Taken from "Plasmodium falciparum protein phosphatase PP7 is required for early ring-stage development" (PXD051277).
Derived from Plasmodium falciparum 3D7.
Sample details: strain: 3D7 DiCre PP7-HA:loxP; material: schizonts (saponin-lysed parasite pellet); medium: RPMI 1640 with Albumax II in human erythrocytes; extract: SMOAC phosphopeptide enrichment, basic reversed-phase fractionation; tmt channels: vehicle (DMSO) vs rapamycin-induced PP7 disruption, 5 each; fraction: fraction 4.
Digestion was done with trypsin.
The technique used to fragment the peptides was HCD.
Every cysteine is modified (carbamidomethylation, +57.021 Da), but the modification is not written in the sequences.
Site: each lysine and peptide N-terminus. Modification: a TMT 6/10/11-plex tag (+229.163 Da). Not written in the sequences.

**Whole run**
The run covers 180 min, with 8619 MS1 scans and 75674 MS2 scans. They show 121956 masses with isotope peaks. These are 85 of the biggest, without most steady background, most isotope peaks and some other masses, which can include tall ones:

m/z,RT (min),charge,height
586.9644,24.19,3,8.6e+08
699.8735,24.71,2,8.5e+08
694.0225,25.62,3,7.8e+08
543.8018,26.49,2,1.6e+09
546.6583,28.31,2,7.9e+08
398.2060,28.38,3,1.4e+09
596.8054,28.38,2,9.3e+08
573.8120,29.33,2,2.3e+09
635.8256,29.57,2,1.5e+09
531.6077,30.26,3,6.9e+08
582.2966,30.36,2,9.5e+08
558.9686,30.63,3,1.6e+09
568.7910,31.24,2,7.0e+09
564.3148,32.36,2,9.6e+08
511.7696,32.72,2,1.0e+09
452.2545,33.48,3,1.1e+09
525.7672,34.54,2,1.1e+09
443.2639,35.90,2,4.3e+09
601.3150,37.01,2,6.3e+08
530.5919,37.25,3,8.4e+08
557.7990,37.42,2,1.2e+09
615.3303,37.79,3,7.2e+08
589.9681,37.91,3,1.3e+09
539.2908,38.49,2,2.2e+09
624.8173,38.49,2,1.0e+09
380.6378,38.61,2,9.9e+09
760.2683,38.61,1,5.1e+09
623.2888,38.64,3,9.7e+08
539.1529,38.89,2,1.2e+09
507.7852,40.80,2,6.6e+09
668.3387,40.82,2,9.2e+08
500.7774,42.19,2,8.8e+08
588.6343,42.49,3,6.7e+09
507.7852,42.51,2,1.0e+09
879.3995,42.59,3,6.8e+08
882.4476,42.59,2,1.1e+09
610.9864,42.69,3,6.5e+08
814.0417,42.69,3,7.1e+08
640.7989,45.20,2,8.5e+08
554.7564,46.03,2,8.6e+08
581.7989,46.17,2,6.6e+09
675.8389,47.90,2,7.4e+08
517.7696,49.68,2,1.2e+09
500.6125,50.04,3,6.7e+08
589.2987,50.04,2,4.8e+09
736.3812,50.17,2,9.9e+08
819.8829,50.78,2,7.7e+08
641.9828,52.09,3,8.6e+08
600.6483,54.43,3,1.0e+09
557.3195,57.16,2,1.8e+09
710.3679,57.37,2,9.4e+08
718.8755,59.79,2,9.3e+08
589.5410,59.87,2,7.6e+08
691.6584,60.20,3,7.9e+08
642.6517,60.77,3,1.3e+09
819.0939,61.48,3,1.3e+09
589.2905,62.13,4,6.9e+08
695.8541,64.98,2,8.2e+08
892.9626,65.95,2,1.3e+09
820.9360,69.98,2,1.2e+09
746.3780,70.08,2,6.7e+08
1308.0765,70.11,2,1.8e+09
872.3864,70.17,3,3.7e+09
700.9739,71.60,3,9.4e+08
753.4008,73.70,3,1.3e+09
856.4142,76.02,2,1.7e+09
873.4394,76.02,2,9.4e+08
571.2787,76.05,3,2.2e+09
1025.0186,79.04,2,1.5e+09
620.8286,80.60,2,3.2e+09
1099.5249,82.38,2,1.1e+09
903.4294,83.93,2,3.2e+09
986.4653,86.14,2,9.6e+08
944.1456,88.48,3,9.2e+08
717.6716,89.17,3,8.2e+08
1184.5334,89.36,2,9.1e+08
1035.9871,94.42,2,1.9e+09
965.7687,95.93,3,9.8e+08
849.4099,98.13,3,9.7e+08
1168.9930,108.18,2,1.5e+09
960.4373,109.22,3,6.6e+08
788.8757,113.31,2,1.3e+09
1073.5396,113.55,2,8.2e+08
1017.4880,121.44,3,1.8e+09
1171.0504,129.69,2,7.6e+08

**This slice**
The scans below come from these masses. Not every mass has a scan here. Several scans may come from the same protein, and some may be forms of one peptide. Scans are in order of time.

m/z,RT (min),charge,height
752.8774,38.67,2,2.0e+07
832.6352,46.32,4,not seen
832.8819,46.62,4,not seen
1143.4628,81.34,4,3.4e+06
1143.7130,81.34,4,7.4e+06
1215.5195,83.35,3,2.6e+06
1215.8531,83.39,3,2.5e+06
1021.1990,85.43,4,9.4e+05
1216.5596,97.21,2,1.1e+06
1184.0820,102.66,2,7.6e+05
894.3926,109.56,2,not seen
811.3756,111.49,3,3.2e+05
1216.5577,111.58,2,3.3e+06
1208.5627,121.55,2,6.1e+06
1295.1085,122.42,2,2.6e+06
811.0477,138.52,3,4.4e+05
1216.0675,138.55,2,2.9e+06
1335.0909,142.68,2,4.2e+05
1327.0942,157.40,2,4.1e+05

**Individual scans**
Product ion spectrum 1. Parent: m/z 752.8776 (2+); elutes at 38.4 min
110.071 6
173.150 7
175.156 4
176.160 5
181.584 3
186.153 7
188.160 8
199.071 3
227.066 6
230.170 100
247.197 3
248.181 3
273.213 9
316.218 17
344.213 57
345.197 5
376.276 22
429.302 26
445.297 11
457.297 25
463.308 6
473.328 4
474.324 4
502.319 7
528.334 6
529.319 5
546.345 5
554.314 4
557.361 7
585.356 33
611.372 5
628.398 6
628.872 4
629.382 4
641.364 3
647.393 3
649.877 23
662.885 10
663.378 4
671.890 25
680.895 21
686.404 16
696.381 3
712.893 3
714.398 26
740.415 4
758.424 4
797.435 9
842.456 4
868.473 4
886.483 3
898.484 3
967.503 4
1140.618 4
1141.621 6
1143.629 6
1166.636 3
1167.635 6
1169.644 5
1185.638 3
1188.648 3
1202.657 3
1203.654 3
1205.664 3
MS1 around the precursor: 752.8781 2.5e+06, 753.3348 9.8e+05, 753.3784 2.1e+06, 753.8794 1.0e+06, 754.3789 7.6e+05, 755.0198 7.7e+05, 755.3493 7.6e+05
Annotation:
376.276 → y1 +K
463.308 → y2 +S
344.213 → b1 +N
457.297 → b2 +I
585.356 → b3 +Q
714.398 → b4 +E
445.297 → y2-H2O
546.345 → y3-H3PO4
696.381 → b4-H2O
797.435 → b5-CH4SO
316.218 → a1
429.302 → a2
557.361 → a3
686.404 → a4
230.170 → intact tag
ID: NIQEM[+15.9949]T[+79.9663]SK 0.85; NIQEM[+15.9949]TS[+79.9663]K 0.15

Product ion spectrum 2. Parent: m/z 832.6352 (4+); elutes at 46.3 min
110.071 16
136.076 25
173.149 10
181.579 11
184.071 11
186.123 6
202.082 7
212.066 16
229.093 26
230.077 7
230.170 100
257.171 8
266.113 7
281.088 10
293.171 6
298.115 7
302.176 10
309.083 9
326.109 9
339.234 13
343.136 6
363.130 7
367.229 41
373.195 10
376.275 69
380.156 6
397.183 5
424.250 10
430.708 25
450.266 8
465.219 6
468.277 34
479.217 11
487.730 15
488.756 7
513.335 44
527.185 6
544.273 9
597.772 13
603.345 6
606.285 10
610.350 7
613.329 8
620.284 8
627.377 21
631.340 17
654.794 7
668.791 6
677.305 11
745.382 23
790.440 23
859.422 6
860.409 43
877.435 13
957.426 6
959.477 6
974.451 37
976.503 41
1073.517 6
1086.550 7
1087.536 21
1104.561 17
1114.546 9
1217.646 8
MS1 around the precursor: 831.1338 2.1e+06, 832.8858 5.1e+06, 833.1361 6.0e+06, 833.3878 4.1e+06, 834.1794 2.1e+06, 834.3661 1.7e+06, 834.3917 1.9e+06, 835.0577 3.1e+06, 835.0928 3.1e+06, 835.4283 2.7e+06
Annotation:
376.275 → y1 +K
513.335 → y2 +H
257.171 → y2²⁺
627.377 → y3 +N
790.440 → y4 +Y
976.503 → y6 +GE
488.756 → y6²⁺
1104.561 → y7 +Q
1217.646 → y8 +I
367.229 → b1 +H
468.277 → b2 +T
631.340 → b3 +Y
745.382 → b4 +N
373.195 → b4²⁺
860.409 → b5 +D
430.708 → b5²⁺
974.451 → b6 +N
487.730 → b6²⁺
1073.517 → b7 +V
610.350 → y3-NH3
959.477 → y6-NH3
1086.550 → y7-H2O
1087.536 → y7-NH3
544.273 → y7-NH3²⁺
450.266 → b2-H2O
613.329 → b3-H2O
957.426 → b6-NH3
479.217 → b6-NH3²⁺
339.234 → a1
603.345 → a3
184.071 → int SN-H2O
202.082 → int SN
229.093 → int NN
230.077 → int ND
343.136 → int NNN
110.071 → Imm-H
136.076 → Imm-Y
230.170 → intact tag
ID: HTYNDNVS[+79.9663]NNVSNNNNIQGEYNHK 0.60; HTYNDNVSNNVS[+79.9663]NNNNIQGEYNHK 0.35

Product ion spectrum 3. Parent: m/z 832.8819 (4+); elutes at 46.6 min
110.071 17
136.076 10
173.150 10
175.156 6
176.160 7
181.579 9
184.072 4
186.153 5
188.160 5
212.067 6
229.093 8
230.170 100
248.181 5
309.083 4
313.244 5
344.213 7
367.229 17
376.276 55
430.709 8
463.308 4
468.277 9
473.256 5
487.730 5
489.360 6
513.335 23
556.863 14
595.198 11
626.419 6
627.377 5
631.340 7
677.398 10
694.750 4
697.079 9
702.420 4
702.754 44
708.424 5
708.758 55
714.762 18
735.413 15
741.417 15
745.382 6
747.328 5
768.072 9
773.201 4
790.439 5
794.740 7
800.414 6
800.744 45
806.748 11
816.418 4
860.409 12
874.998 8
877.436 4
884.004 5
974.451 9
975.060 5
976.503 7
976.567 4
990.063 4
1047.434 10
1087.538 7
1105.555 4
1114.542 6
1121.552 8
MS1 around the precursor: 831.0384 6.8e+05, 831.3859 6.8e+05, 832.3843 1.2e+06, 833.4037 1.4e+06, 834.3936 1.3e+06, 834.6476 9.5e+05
Annotation:
376.276 → y1 +K
513.335 → y2 +H
627.377 → y3 +N
790.439 → y4 +Y
976.503 → y6 +GE
367.229 → b1 +H
468.277 → b2 +T
631.340 → b3 +Y
745.382 → b4 +N
860.409 → b5 +D
430.709 → b5²⁺
974.451 → b6 +N
487.730 → b6²⁺
1087.538 → y7-NH3
1047.434 → b16-H2O²⁺
110.071 → Imm-H
136.076 → Imm-Y
230.170 → intact tag
ID: HTYNDNVS[+79.9663]N[+0.9840]NVSNNNNIQGEYNHK 0.15; HTYNDNVS[+79.9663]NNVSNNN[+0.9840]NIQGEYNHK 0.15; HTYNDNVS[+79.9663]NNVSN[+0.9840]NNNIQGEYNHK 0.10; HTYNDNVS[+79.9663]NNVSNNNN[+0.9840]IQGEYNHK 0.10

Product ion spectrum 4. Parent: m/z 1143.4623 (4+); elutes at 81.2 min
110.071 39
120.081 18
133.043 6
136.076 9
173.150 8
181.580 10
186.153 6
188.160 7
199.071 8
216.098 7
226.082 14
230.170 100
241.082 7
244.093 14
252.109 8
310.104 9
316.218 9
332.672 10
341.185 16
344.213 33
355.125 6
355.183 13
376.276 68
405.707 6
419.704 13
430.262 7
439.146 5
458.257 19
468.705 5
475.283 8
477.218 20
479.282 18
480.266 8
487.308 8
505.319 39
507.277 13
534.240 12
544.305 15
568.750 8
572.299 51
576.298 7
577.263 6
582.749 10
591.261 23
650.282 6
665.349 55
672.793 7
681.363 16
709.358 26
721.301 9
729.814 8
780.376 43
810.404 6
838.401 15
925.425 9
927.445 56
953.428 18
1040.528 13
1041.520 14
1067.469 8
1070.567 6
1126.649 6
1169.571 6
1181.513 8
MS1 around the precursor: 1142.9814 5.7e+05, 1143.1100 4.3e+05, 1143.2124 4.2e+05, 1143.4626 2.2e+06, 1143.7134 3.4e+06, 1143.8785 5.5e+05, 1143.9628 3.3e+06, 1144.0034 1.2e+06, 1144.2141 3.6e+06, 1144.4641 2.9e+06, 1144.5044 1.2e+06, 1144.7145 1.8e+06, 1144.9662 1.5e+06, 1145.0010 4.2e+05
Annotation:
376.276 → y1 +K
505.319 → y2 +E
665.349 → y3 +C
780.376 → y4 +D
927.445 → y5 +F
1040.528 → y6 +I
1169.571 → y7 +E
344.213 → b1 +N
458.257 → b2 +N
572.299 → b3 +N
709.358 → b4 +H
355.183 → b4²⁺
838.401 → b5 +E
419.704 → b5²⁺
953.428 → b6 +D
477.218 → b6²⁺
1067.469 → b7 +N
534.240 → b7²⁺
1181.513 → b8 +N
591.261 → b8²⁺
672.793 → b9²⁺ +Y
729.814 → b10²⁺ +N
487.308 → y2-H2O
468.705 → b6-NH3²⁺
582.749 → b8-NH3²⁺
721.301 → b10-NH3²⁺
316.218 → a1
430.262 → a2
544.305 → a3
681.363 → a4
810.404 → a5
216.098 → int NE-CO
226.082 → int NE-H2O
244.093 → int NE
252.109 → int NH
110.071 → Imm-H
120.081 → Imm-F
133.043 → Imm-C(cam)
136.076 → Imm-Y
230.170 → intact tag
ID: NNNHEDNNYNCYQNHLCGNES[+79.9663]EEENEIFDCEK 0.90; NNNHEDNNYNCY[+79.9663]QNHLCGNESEEENEIFDCEK 0.05

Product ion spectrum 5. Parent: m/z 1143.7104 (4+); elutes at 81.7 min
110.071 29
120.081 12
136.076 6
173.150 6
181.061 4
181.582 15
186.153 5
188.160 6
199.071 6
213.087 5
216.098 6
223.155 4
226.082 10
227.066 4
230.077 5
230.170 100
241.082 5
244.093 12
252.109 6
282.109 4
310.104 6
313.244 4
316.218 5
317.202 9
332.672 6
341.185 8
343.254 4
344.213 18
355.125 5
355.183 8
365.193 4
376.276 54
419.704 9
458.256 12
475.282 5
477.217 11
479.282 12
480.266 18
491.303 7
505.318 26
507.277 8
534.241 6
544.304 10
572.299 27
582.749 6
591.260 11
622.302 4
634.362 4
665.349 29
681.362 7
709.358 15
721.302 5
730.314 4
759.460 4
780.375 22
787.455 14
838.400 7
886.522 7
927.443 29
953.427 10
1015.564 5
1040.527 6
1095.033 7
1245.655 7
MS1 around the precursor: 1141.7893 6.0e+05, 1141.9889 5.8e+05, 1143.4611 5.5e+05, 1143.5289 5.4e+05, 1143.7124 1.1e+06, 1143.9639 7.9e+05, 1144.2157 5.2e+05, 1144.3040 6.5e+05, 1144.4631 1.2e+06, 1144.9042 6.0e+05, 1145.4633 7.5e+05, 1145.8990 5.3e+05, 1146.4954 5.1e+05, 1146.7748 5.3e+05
Annotation:
376.276 → y1 +K
505.318 → y2 +E
665.349 → y3 +C
780.375 → y4 +D
927.443 → y5 +F
1040.527 → y6 +I
344.213 → b1 +N
458.256 → b2 +N
572.299 → b3 +N
709.358 → b4 +H
355.183 → b4²⁺
838.400 → b5 +E
419.704 → b5²⁺
953.427 → b6 +D
477.217 → b6²⁺
534.241 → b7²⁺ +N
591.260 → b8²⁺ +N
582.749 → b8-NH3²⁺
721.302 → b10-NH3²⁺
316.218 → a1
544.304 → a3
681.362 → a4
216.098 → int NE-CO
226.082 → int NE-H2O
230.077 → int DN
244.093 → int NE
252.109 → int NH
365.193 → int NHL
110.071 → Imm-H
120.081 → Imm-F
136.076 → Imm-Y
230.170 → intact tag
ID: NNNHEDNNYNCYQNHLCGNES[+79.9663]EEENEIFDCEK isolated at M+1 0.35; NNNHEDNNY[+79.9663]NCYQNHLCGNESEEENEIFDCEK isolated at M+1 0.15; NNNHEDNNYNCY[+79.9663]QNHLCGNESEEENEIFDCEK isolated at M+1 0.10; NNNHEDNNYN[+0.9840]CY[+79.9663]QNHLCGNESEEENEIFDCEK 0.10

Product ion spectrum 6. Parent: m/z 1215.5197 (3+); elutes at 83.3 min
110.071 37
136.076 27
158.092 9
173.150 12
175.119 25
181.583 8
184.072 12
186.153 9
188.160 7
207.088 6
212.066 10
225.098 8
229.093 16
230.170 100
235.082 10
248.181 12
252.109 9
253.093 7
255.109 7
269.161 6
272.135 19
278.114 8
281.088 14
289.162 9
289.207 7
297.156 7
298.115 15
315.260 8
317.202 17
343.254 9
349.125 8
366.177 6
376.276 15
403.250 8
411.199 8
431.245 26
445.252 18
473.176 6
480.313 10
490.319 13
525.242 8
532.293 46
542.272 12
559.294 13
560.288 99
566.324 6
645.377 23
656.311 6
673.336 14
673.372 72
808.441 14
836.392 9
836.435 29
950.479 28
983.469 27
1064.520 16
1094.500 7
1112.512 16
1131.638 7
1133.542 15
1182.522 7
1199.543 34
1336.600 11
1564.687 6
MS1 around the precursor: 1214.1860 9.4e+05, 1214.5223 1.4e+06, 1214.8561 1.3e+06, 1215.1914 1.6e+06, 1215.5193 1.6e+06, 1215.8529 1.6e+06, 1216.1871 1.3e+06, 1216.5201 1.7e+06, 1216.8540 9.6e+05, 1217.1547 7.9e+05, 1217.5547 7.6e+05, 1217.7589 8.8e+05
Annotation:
175.119 → y1 +R
289.162 → y2 +N
445.252 → y4 +GV
559.294 → y5 +N
673.336 → y6 +N
983.469 → y8 +FY
1112.512 → y9 +E
1199.543 → y10 +S
1336.600 → y11 +H
1564.687 → y13 +NN
317.202 → b1 +S
431.245 → b2 +N
560.288 → b3 +E
673.372 → b4 +L
836.435 → b5 +Y
950.479 → b6 +N
1064.520 → b7 +N
158.092 → y1-NH3
272.135 → y2-NH3
656.311 → y6-NH3
1094.500 → y9-H2O
1182.522 → y10-NH3
542.272 → b3-H2O
1133.542 → b8-H3PO4
289.207 → a1
403.250 → a2
532.293 → a3
645.377 → a4
808.441 → a5
207.088 → int HS-H2O
225.098 → int HS
229.093 → int NN
252.109 → int NH
253.093 → int S[+79.9663]L-CO
278.114 → int YN
281.088 → int S[+79.9663]L
110.071 → Imm-H
136.076 → Imm-Y
230.170 → intact tag
ID: SNELYNNS[+79.9663]LNNS[+79.9663]NNINNHSEFYNNGVNR 0.99

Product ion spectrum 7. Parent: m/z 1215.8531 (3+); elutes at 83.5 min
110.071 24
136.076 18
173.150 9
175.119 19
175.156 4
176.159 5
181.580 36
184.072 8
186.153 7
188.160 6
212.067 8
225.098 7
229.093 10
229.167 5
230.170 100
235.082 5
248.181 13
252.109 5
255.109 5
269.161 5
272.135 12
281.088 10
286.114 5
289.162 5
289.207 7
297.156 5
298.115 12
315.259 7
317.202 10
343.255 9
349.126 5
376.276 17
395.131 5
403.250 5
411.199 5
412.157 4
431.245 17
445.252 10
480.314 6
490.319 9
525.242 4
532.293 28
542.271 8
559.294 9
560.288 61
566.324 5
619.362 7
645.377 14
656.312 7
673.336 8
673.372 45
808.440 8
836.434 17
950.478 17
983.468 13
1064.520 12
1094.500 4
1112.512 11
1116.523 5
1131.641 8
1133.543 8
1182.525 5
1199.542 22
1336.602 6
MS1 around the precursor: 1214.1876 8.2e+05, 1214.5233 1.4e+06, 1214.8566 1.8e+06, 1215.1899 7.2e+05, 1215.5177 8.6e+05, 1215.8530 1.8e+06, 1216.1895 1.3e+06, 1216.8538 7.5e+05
Annotation:
175.119 → y1 +R
289.162 → y2 +N
445.252 → y4 +GV
559.294 → y5 +N
673.336 → y6 +N
983.468 → y8 +FY
1112.512 → y9 +E
1199.542 → y10 +S
1336.602 → y11 +H
317.202 → b1 +S
431.245 → b2 +N
560.288 → b3 +E
673.372 → b4 +L
836.434 → b5 +Y
950.478 → b6 +N
1064.520 → b7 +N
272.135 → y2-NH3
656.312 → y6-NH3
1094.500 → y9-H2O
1182.525 → y10-NH3
542.271 → b3-H2O
1133.543 → b8-H3PO4
289.207 → a1
403.250 → a2
532.293 → a3
645.377 → a4
808.440 → a5
225.098 → int HS
229.093 → int NN
252.109 → int NH
281.088 → int S[+79.9663]L
286.114 → int NNG
395.131 → int NS[+79.9663]L
110.071 → Imm-H
136.076 → Imm-Y
230.170 → intact tag
ID: SNELYNNS[+79.9663]LNNS[+79.9663]NNINNHSEFYNNGVNR isolated at M+1 0.90

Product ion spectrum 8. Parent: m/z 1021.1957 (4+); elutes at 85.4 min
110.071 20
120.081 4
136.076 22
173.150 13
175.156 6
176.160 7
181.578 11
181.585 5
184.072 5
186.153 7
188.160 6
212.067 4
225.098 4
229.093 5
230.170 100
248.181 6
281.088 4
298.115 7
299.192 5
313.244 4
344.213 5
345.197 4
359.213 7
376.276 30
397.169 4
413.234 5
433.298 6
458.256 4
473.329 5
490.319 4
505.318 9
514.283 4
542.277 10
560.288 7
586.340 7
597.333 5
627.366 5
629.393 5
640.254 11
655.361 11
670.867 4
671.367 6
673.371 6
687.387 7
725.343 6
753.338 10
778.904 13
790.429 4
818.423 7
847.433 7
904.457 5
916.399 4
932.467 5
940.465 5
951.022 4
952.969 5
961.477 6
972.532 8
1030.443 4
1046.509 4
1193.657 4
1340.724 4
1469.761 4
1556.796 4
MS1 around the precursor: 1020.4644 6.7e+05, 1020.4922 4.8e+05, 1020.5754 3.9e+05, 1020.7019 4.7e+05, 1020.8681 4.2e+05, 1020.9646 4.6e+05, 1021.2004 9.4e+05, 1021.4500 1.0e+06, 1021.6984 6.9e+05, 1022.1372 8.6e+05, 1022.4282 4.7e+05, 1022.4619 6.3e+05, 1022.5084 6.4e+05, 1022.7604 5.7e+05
Annotation:
376.276 → y1 +K
1193.657 → y8
597.333 → y8²⁺
1340.724 → y9 +F
670.867 → y9²⁺
1469.761 → y10 +E
1556.796 → y11 +S
778.904 → y11²⁺
847.433 → y12²⁺ +H
904.457 → y13²⁺ +N
961.477 → y14²⁺ +N
397.169 → b1 +S[+79.9663]
640.254 → b3 +NE
753.338 → b4 +L
916.399 → b5 +Y
1030.443 → b6 +N
629.393 → y3-NH3
952.969 → y14-NH3²⁺
413.234 → b2-H3PO4
542.277 → b3-H3PO4
655.361 → b4-H3PO4
818.423 → b5-H3PO4
932.467 → b6-H3PO4
1046.509 → b7-H3PO4
725.343 → a4
225.098 → int HS
229.093 → int NN
281.088 → int S[+79.9663]L
110.071 → Imm-H
120.081 → Imm-F
136.076 → Imm-Y
230.170 → intact tag
671.367 → y9²⁺+i
ID: S[+79.9663]NELYNNS[+79.9663]LNNS[+79.9663]NNINNHSEFYNNGVNRK 0.99

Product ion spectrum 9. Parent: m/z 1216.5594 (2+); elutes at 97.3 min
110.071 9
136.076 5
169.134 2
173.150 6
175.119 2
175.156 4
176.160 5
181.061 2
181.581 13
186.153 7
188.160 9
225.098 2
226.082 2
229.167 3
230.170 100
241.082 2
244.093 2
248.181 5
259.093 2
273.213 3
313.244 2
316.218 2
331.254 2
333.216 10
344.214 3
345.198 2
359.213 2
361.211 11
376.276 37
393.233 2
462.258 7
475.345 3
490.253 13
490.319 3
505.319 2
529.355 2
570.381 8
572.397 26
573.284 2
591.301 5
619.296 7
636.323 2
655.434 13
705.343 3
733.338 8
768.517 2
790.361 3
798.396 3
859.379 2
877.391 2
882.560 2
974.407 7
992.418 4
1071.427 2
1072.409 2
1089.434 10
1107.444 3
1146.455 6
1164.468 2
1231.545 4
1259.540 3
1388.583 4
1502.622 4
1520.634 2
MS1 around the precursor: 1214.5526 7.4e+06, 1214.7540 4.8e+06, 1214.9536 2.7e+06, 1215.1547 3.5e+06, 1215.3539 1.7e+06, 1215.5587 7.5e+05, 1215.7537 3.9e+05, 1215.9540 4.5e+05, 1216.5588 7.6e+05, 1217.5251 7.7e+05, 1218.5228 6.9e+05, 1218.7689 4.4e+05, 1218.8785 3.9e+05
Annotation:
376.276 → y1 +K
475.345 → y2 +V
572.397 → y3 +P
361.211 → b1 +M
490.253 → b2 +E
619.296 → b3 +E
733.338 → b4 +N
790.361 → b5 +G
655.434 → y4-CH4SO
768.517 → y5-CH4SO
882.560 → y6-CH4SO
859.379 → b6-H3PO4
974.407 → b7-H3PO4
1089.434 → b8-H3PO4
1146.455 → b9-H3PO4
1259.540 → b10-H3PO4
1388.583 → b11-H3PO4
1502.622 → b12-H3PO4
333.216 → a1
462.258 → a2
591.301 → a3
705.343 → a4
230.170 → intact tag
ID: MEENGS[+79.9663]DDGLENIM[+15.9949]PVK 0.99

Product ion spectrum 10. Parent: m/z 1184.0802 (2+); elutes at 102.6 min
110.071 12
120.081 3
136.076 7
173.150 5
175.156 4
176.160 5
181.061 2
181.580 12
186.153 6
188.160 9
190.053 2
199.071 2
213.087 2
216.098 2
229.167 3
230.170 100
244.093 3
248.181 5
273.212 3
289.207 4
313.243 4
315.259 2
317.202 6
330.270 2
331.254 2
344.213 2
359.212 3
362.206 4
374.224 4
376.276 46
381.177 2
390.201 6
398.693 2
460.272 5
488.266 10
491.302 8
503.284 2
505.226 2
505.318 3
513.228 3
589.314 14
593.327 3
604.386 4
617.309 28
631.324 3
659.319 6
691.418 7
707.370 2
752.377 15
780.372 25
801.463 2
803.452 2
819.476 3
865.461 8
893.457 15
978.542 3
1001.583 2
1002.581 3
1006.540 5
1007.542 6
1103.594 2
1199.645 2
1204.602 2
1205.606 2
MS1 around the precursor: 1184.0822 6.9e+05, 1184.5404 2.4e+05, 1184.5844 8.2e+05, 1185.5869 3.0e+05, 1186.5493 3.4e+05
Annotation:
376.276 → y1 +K
491.302 → y2 +D
604.386 → y3 +L
691.418 → y4 +S
819.476 → y5 +Q
317.202 → b1 +S
374.224 → b2 +G
488.266 → b3 +N
617.309 → b4 +E
780.372 → b5 +Y
893.457 → b6 +I
1006.540 → b7 +I
801.463 → y5-H2O
1001.583 → y7-H3PO4
1204.602 → b9-CH4SO
289.207 → a1
460.272 → a3
589.314 → a4
752.377 → a5
865.461 → a6
978.542 → a7
136.076 → Imm-Y
230.170 → intact tag
1205.606 → b9-CH4SO+i
ID: SGNEYIIM[+15.9949]DS[+79.9663]IQSLDK 0.99

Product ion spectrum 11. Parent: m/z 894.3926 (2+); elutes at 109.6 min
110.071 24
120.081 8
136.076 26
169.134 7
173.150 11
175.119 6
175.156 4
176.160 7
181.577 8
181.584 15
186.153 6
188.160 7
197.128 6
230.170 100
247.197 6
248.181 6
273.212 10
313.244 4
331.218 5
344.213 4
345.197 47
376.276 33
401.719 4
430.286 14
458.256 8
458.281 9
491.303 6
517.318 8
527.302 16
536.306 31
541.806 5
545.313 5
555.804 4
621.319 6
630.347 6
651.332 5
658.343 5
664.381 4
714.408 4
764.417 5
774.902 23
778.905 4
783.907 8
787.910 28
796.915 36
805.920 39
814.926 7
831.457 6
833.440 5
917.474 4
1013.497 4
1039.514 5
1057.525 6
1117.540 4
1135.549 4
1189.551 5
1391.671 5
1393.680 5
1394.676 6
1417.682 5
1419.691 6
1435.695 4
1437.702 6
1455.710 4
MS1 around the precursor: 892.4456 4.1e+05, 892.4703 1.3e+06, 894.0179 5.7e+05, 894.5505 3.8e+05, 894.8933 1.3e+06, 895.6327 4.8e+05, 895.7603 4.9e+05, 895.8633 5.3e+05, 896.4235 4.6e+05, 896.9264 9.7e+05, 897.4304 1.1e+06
Annotation:
376.276 → y1 +K
536.306 → y2 +C
651.332 → y3 +D
764.417 → y4 +L
345.197 → b1 +D
458.281 → b2 +L
545.313 → b3 +S
833.440 → y5-H3PO4
527.302 → b3-H2O
658.343 → b4-H2O
430.286 → a2
517.318 → a3
230.170 → intact tag
ID: DLSMT[+79.9663]S[+79.9663]LDCK 0.65; DLS[+79.9663]MTS[+79.9663]LDCK 0.30

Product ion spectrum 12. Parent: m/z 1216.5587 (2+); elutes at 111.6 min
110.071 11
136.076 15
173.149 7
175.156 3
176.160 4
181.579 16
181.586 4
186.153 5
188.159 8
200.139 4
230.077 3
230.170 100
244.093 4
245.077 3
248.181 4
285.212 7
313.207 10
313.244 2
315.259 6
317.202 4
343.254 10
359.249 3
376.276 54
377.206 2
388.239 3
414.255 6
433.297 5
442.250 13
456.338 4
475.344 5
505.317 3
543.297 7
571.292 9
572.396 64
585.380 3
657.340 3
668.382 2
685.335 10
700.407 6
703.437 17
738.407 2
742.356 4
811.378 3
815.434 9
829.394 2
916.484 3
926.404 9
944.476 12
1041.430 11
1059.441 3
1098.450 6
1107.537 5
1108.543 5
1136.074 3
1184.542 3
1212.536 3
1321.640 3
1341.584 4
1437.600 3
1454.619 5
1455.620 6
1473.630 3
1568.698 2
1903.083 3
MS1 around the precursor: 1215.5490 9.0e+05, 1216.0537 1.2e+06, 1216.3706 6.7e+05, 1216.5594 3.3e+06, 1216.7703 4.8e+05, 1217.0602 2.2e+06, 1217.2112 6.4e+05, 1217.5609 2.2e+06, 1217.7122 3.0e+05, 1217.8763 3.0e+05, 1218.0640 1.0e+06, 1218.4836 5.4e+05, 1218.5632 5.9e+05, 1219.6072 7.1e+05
Same precursor as scan 9, but 14 min later. A modification may sit on another residue here, which would move the fragments between the two sites. The peaks in common include scan 9's y1, y2 and y3.
Annotation:
376.276 → y1 +K
475.344 → y2 +V
572.396 → y3 +P
703.437 → y4 +M
377.206 → b1 +M[+15.9949]
359.249 → y1-NH3
442.250 → b2-CH4SO
571.292 → b3-CH4SO
685.335 → b4-CH4SO
742.356 → b5-CH4SO
230.170 → intact tag
ID: M[+15.9949]EENGS[+79.9663]DDGLENIMPVK 0.90

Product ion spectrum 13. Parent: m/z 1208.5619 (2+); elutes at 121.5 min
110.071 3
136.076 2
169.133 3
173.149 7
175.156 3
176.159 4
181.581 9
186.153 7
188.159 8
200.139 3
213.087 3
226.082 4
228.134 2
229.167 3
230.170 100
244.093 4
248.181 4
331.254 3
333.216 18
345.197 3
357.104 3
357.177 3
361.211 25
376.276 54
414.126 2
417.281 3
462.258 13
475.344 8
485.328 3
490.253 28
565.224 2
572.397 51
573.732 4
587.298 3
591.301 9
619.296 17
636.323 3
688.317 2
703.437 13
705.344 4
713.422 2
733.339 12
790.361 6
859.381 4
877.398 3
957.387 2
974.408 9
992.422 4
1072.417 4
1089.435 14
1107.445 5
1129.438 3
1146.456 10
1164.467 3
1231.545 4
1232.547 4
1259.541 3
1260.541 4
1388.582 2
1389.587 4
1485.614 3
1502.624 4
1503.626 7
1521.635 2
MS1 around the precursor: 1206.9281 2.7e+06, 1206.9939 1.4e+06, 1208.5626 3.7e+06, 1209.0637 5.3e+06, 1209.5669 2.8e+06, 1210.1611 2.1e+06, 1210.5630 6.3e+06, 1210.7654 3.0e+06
Relative to scan 12, this peptide measures about 15.99 Da lighter. Shared peaks include that scan's y1, y2, y3 and y4. Shifted by that mass: that scan's b1 to 361.211.
Annotation:
376.276 → y1 +K
475.344 → y2 +V
572.397 → y3 +P
703.437 → y4 +M
361.211 → b1 +M
490.253 → b2 +E
619.296 → b3 +E
733.339 → b4 +N
790.361 → b5 +G
859.381 → b6-H3PO4
974.408 → b7-H3PO4
1089.435 → b8-H3PO4
1146.456 → b9-H3PO4
1259.541 → b10-H3PO4
1388.582 → b11-H3PO4
1502.624 → b12-H3PO4
333.216 → a1
462.258 → a2
591.301 → a3
705.344 → a4
200.139 → int NI-CO
226.082 → int EN-H2O
228.134 → int NI
244.093 → int EN
357.177 → int LEN
230.170 → intact tag
1260.541 → b10-H3PO4+i
1389.587 → b11-H3PO4+i
1503.626 → b12-H3PO4+i
ID: MEENGS[+79.9663]DDGLENIMPVK 0.99

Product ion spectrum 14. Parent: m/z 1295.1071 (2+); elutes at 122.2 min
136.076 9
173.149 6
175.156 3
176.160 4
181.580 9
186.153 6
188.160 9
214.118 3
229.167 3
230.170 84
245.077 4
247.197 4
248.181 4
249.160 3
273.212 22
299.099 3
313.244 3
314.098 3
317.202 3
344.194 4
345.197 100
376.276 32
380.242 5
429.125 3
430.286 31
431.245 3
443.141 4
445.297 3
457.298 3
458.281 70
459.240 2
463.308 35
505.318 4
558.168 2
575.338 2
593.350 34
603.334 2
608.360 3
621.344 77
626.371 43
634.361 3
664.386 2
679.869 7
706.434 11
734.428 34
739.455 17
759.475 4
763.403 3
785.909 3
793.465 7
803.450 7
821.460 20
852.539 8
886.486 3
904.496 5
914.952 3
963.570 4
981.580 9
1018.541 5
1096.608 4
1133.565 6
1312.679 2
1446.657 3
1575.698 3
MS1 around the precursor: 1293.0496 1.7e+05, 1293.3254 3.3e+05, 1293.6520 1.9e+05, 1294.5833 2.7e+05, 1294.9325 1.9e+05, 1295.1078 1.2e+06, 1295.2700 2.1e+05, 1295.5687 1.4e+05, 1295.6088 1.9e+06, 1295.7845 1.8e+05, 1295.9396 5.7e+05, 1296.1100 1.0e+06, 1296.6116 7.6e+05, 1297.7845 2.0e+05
Annotation:
376.276 → y1 +K
463.308 → y2 +S
626.371 → y3 +Y
739.455 → y4 +I
852.539 → y5 +L
981.580 → y6 +E
1096.608 → y7 +D
345.197 → b1 +D
458.281 → b2 +L
621.344 → b3 +Y
734.428 → b4 +L
821.460 → b5 +S
445.297 → y2-H2O
608.360 → y3-H2O
963.570 → y6-H2O
603.334 → b3-H2O
803.450 → b5-H2O
904.496 → b6-CH4SO
1018.541 → b7-CH4SO
1133.565 → b8-CH4SO
317.202 → a1
430.286 → a2
593.350 → a3
706.434 → a4
793.465 → a5
245.077 → int ED
136.076 → Imm-Y
230.170 → intact tag
ID: DLYLSM[+15.9949]NDS[+79.9663]EDELIYSK 0.65; DLYLS[+79.9663]M[+15.9949]NDSEDELIYSK 0.35

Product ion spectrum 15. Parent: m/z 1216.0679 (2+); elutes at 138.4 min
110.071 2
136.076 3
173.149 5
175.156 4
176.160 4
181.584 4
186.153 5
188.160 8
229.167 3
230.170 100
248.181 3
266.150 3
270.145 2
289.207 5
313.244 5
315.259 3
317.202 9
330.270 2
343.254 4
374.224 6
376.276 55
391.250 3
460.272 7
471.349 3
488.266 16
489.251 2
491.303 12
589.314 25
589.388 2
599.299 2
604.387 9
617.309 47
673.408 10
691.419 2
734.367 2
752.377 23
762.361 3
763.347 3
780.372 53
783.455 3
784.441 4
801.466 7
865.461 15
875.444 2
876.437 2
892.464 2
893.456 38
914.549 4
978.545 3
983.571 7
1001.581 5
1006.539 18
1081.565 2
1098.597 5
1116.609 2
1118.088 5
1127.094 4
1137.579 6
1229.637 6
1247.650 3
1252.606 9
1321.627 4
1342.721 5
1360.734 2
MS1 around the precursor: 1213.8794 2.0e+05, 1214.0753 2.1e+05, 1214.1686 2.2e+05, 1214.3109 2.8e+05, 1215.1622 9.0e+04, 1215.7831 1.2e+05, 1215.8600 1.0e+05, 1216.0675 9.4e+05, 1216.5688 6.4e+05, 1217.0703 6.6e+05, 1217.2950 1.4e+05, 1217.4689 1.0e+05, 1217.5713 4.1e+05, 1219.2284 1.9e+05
Compared with scan 10, this peptide measures about 63.98 Da heavier. Shared peaks include that scan's b3, b4, b5, b6, b7, y1, y2 and y3.
Annotation:
376.276 → y1 +K
491.303 → y2 +D
604.387 → y3 +L
317.202 → b1 +S
374.224 → b2 +G
488.266 → b3 +N
617.309 → b4 +E
780.372 → b5 +Y
893.456 → b6 +I
1006.539 → b7 +I
1137.579 → b8 +M
1252.606 → b9 +D
673.408 → y4-H3PO4
801.466 → y5-H3PO4
914.549 → y6-H3PO4
599.299 → b4-H2O
762.361 → b5-H2O
763.347 → b5-NH3
875.444 → b6-H2O
876.437 → b6-NH3
1321.627 → b10-H3PO4
289.207 → a1
460.272 → a3
589.314 → a4
752.377 → a5
865.461 → a6
978.545 → a7
136.076 → Imm-Y
230.170 → intact tag
ID: SGNEYIIMDS[+79.9663]IQS[+79.9663]LDK 0.99

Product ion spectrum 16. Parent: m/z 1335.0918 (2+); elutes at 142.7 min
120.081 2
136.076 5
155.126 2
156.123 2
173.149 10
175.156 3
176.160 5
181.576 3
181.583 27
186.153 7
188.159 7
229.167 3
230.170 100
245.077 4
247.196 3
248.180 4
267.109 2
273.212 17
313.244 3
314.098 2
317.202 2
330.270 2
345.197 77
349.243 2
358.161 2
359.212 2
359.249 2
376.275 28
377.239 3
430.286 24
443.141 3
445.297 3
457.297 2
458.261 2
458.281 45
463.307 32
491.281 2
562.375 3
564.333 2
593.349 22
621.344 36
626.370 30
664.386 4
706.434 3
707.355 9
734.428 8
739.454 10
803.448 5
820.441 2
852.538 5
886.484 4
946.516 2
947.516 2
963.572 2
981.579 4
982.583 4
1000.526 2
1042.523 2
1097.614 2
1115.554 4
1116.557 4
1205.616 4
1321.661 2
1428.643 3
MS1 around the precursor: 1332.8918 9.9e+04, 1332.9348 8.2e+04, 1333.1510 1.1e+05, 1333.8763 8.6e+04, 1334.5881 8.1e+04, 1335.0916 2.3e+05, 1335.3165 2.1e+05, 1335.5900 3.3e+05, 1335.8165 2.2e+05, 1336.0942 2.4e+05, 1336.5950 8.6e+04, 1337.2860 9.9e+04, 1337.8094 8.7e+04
Annotation:
376.275 → y1 +K
463.307 → y2 +S
626.370 → y3 +Y
739.454 → y4 +I
852.538 → y5 +L
981.579 → y6 +E
345.197 → b1 +D
458.281 → b2 +L
621.344 → b3 +Y
734.428 → b4 +L
359.249 → y1-NH3
445.297 → y2-H2O
963.572 → y6-H2O
803.448 → b5-H3PO4
317.202 → a1
430.286 → a2
593.349 → a3
706.434 → a4
245.077 → int ED
358.161 → int DEL
136.076 → Imm-Y
230.170 → intact tag
982.583 → y6+i
ID: DLYLS[+79.9663]M[+15.9949]NDS[+79.9663]EDELIYSK 0.99

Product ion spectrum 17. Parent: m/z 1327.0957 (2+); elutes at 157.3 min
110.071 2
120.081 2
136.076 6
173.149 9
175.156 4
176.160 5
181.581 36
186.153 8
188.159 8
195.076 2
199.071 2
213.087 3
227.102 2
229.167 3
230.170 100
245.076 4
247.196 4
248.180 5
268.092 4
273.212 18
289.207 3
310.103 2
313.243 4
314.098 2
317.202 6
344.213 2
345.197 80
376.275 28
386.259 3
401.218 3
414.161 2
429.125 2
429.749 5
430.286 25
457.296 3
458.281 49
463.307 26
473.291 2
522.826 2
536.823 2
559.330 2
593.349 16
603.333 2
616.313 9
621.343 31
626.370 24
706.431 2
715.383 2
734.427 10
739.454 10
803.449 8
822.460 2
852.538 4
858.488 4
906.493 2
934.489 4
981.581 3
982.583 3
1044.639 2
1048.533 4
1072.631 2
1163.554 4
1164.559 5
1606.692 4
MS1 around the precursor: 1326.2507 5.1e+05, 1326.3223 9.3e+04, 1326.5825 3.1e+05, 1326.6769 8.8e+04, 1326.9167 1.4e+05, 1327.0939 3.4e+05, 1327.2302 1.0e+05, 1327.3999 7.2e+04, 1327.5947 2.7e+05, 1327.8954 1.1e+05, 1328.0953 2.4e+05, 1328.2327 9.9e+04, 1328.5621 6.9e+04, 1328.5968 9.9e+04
Against scan 16, the neutral mass is about 15.99 Da lighter. Shared peaks include that scan's b3, b4, y1, y2, y3, y4, y5 and y6.
Annotation:
376.275 → y1 +K
463.307 → y2 +S
626.370 → y3 +Y
739.454 → y4 +I
852.538 → y5 +L
981.581 → y6 +E
345.197 → b1 +D
458.281 → b2 +L
621.343 → b3 +Y
734.427 → b4 +L
603.333 → b3-H2O
803.449 → b5-H3PO4
934.489 → b6-H3PO4
1048.533 → b7-H3PO4
1163.554 → b8-H3PO4
317.202 → a1
430.286 → a2
593.349 → a3
706.431 → a4
245.076 → int ED
136.076 → Imm-Y
230.170 → intact tag
982.583 → y6+i
1164.559 → b8-H3PO4+i
ID: DLYLS[+79.9663]MNDS[+79.9663]EDELIYSK 0.99

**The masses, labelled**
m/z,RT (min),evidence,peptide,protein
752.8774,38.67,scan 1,NIQEM[+15.9949]T[+79.9663]SK (site uncertain),PFF1365c
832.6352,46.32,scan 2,HTYNDNVS[+79.9663]NNVSNNNNIQGEYNHK (site uncertain),PFF1365c
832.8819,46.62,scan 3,HTYNDNVS[+79.9663]N[+0.9840]NVSNNNNIQGEYNHK (only a guess),"PFF1365c, if the peptide is right"
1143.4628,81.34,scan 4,NNNHEDNNYNCYQNHLCGNES[+79.9663]EEENEIFDCEK (site uncertain),PFF1365c
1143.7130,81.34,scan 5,NNNHEDNNYNCYQNHLCGNES[+79.9663]EEENEIFDCEK isolated at M+1 (only a guess),"PFF1365c, if the peptide is right"
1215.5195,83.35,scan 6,SNELYNNS[+79.9663]LNNS[+79.9663]NNINNHSEFYNNGVNR,PFF1365c
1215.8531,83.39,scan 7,SNELYNNS[+79.9663]LNNS[+79.9663]NNINNHSEFYNNGVNR isolated at M+1,PFF1365c
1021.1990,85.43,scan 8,S[+79.9663]NELYNNS[+79.9663]LNNS[+79.9663]NNINNHSEFYNNGVNRK,PFF1365c
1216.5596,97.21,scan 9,MEENGS[+79.9663]DDGLENIM[+15.9949]PVK,PFF1365c
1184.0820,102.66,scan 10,SGNEYIIM[+15.9949]DS[+79.9663]IQSLDK,PFF1365c
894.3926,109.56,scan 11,DLSMT[+79.9663]S[+79.9663]LDCK (site uncertain),PFF1365c
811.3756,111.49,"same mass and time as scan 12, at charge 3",M[+15.9949]EENGS[+79.9663]DDGLENIMPVK,PFF1365c
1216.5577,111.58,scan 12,M[+15.9949]EENGS[+79.9663]DDGLENIMPVK,PFF1365c
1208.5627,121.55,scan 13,MEENGS[+79.9663]DDGLENIMPVK,PFF1365c
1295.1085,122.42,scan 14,DLYLSM[+15.9949]NDS[+79.9663]EDELIYSK (site uncertain),PFF1365c
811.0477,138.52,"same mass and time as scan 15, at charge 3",SGNEYIIMDS[+79.9663]IQS[+79.9663]LDK,PFF1365c
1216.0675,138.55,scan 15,SGNEYIIMDS[+79.9663]IQS[+79.9663]LDK,PFF1365c
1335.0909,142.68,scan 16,DLYLS[+79.9663]M[+15.9949]NDS[+79.9663]EDELIYSK,PFF1365c
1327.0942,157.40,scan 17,DLYLS[+79.9663]MNDS[+79.9663]EDELIYSK,PFF1365c

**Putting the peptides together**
- Scans 1, 2, 4, 6, 7, 8, 9, 10, 11, 12, 13, 14, 15, 16 and 17: 9 peptides of Putative E3 ubiquitin-protein ligase protein PFF1365c (PFF1365c, C6KTB7). These scans cover residues 8758-8774, 8801-8829, 8839-8848, 9019-9042, 9432-9447, 9500-9531, 9759-9775 and 9827-9834 of its 10287 residues. Scans 3 and 5 may belong here too.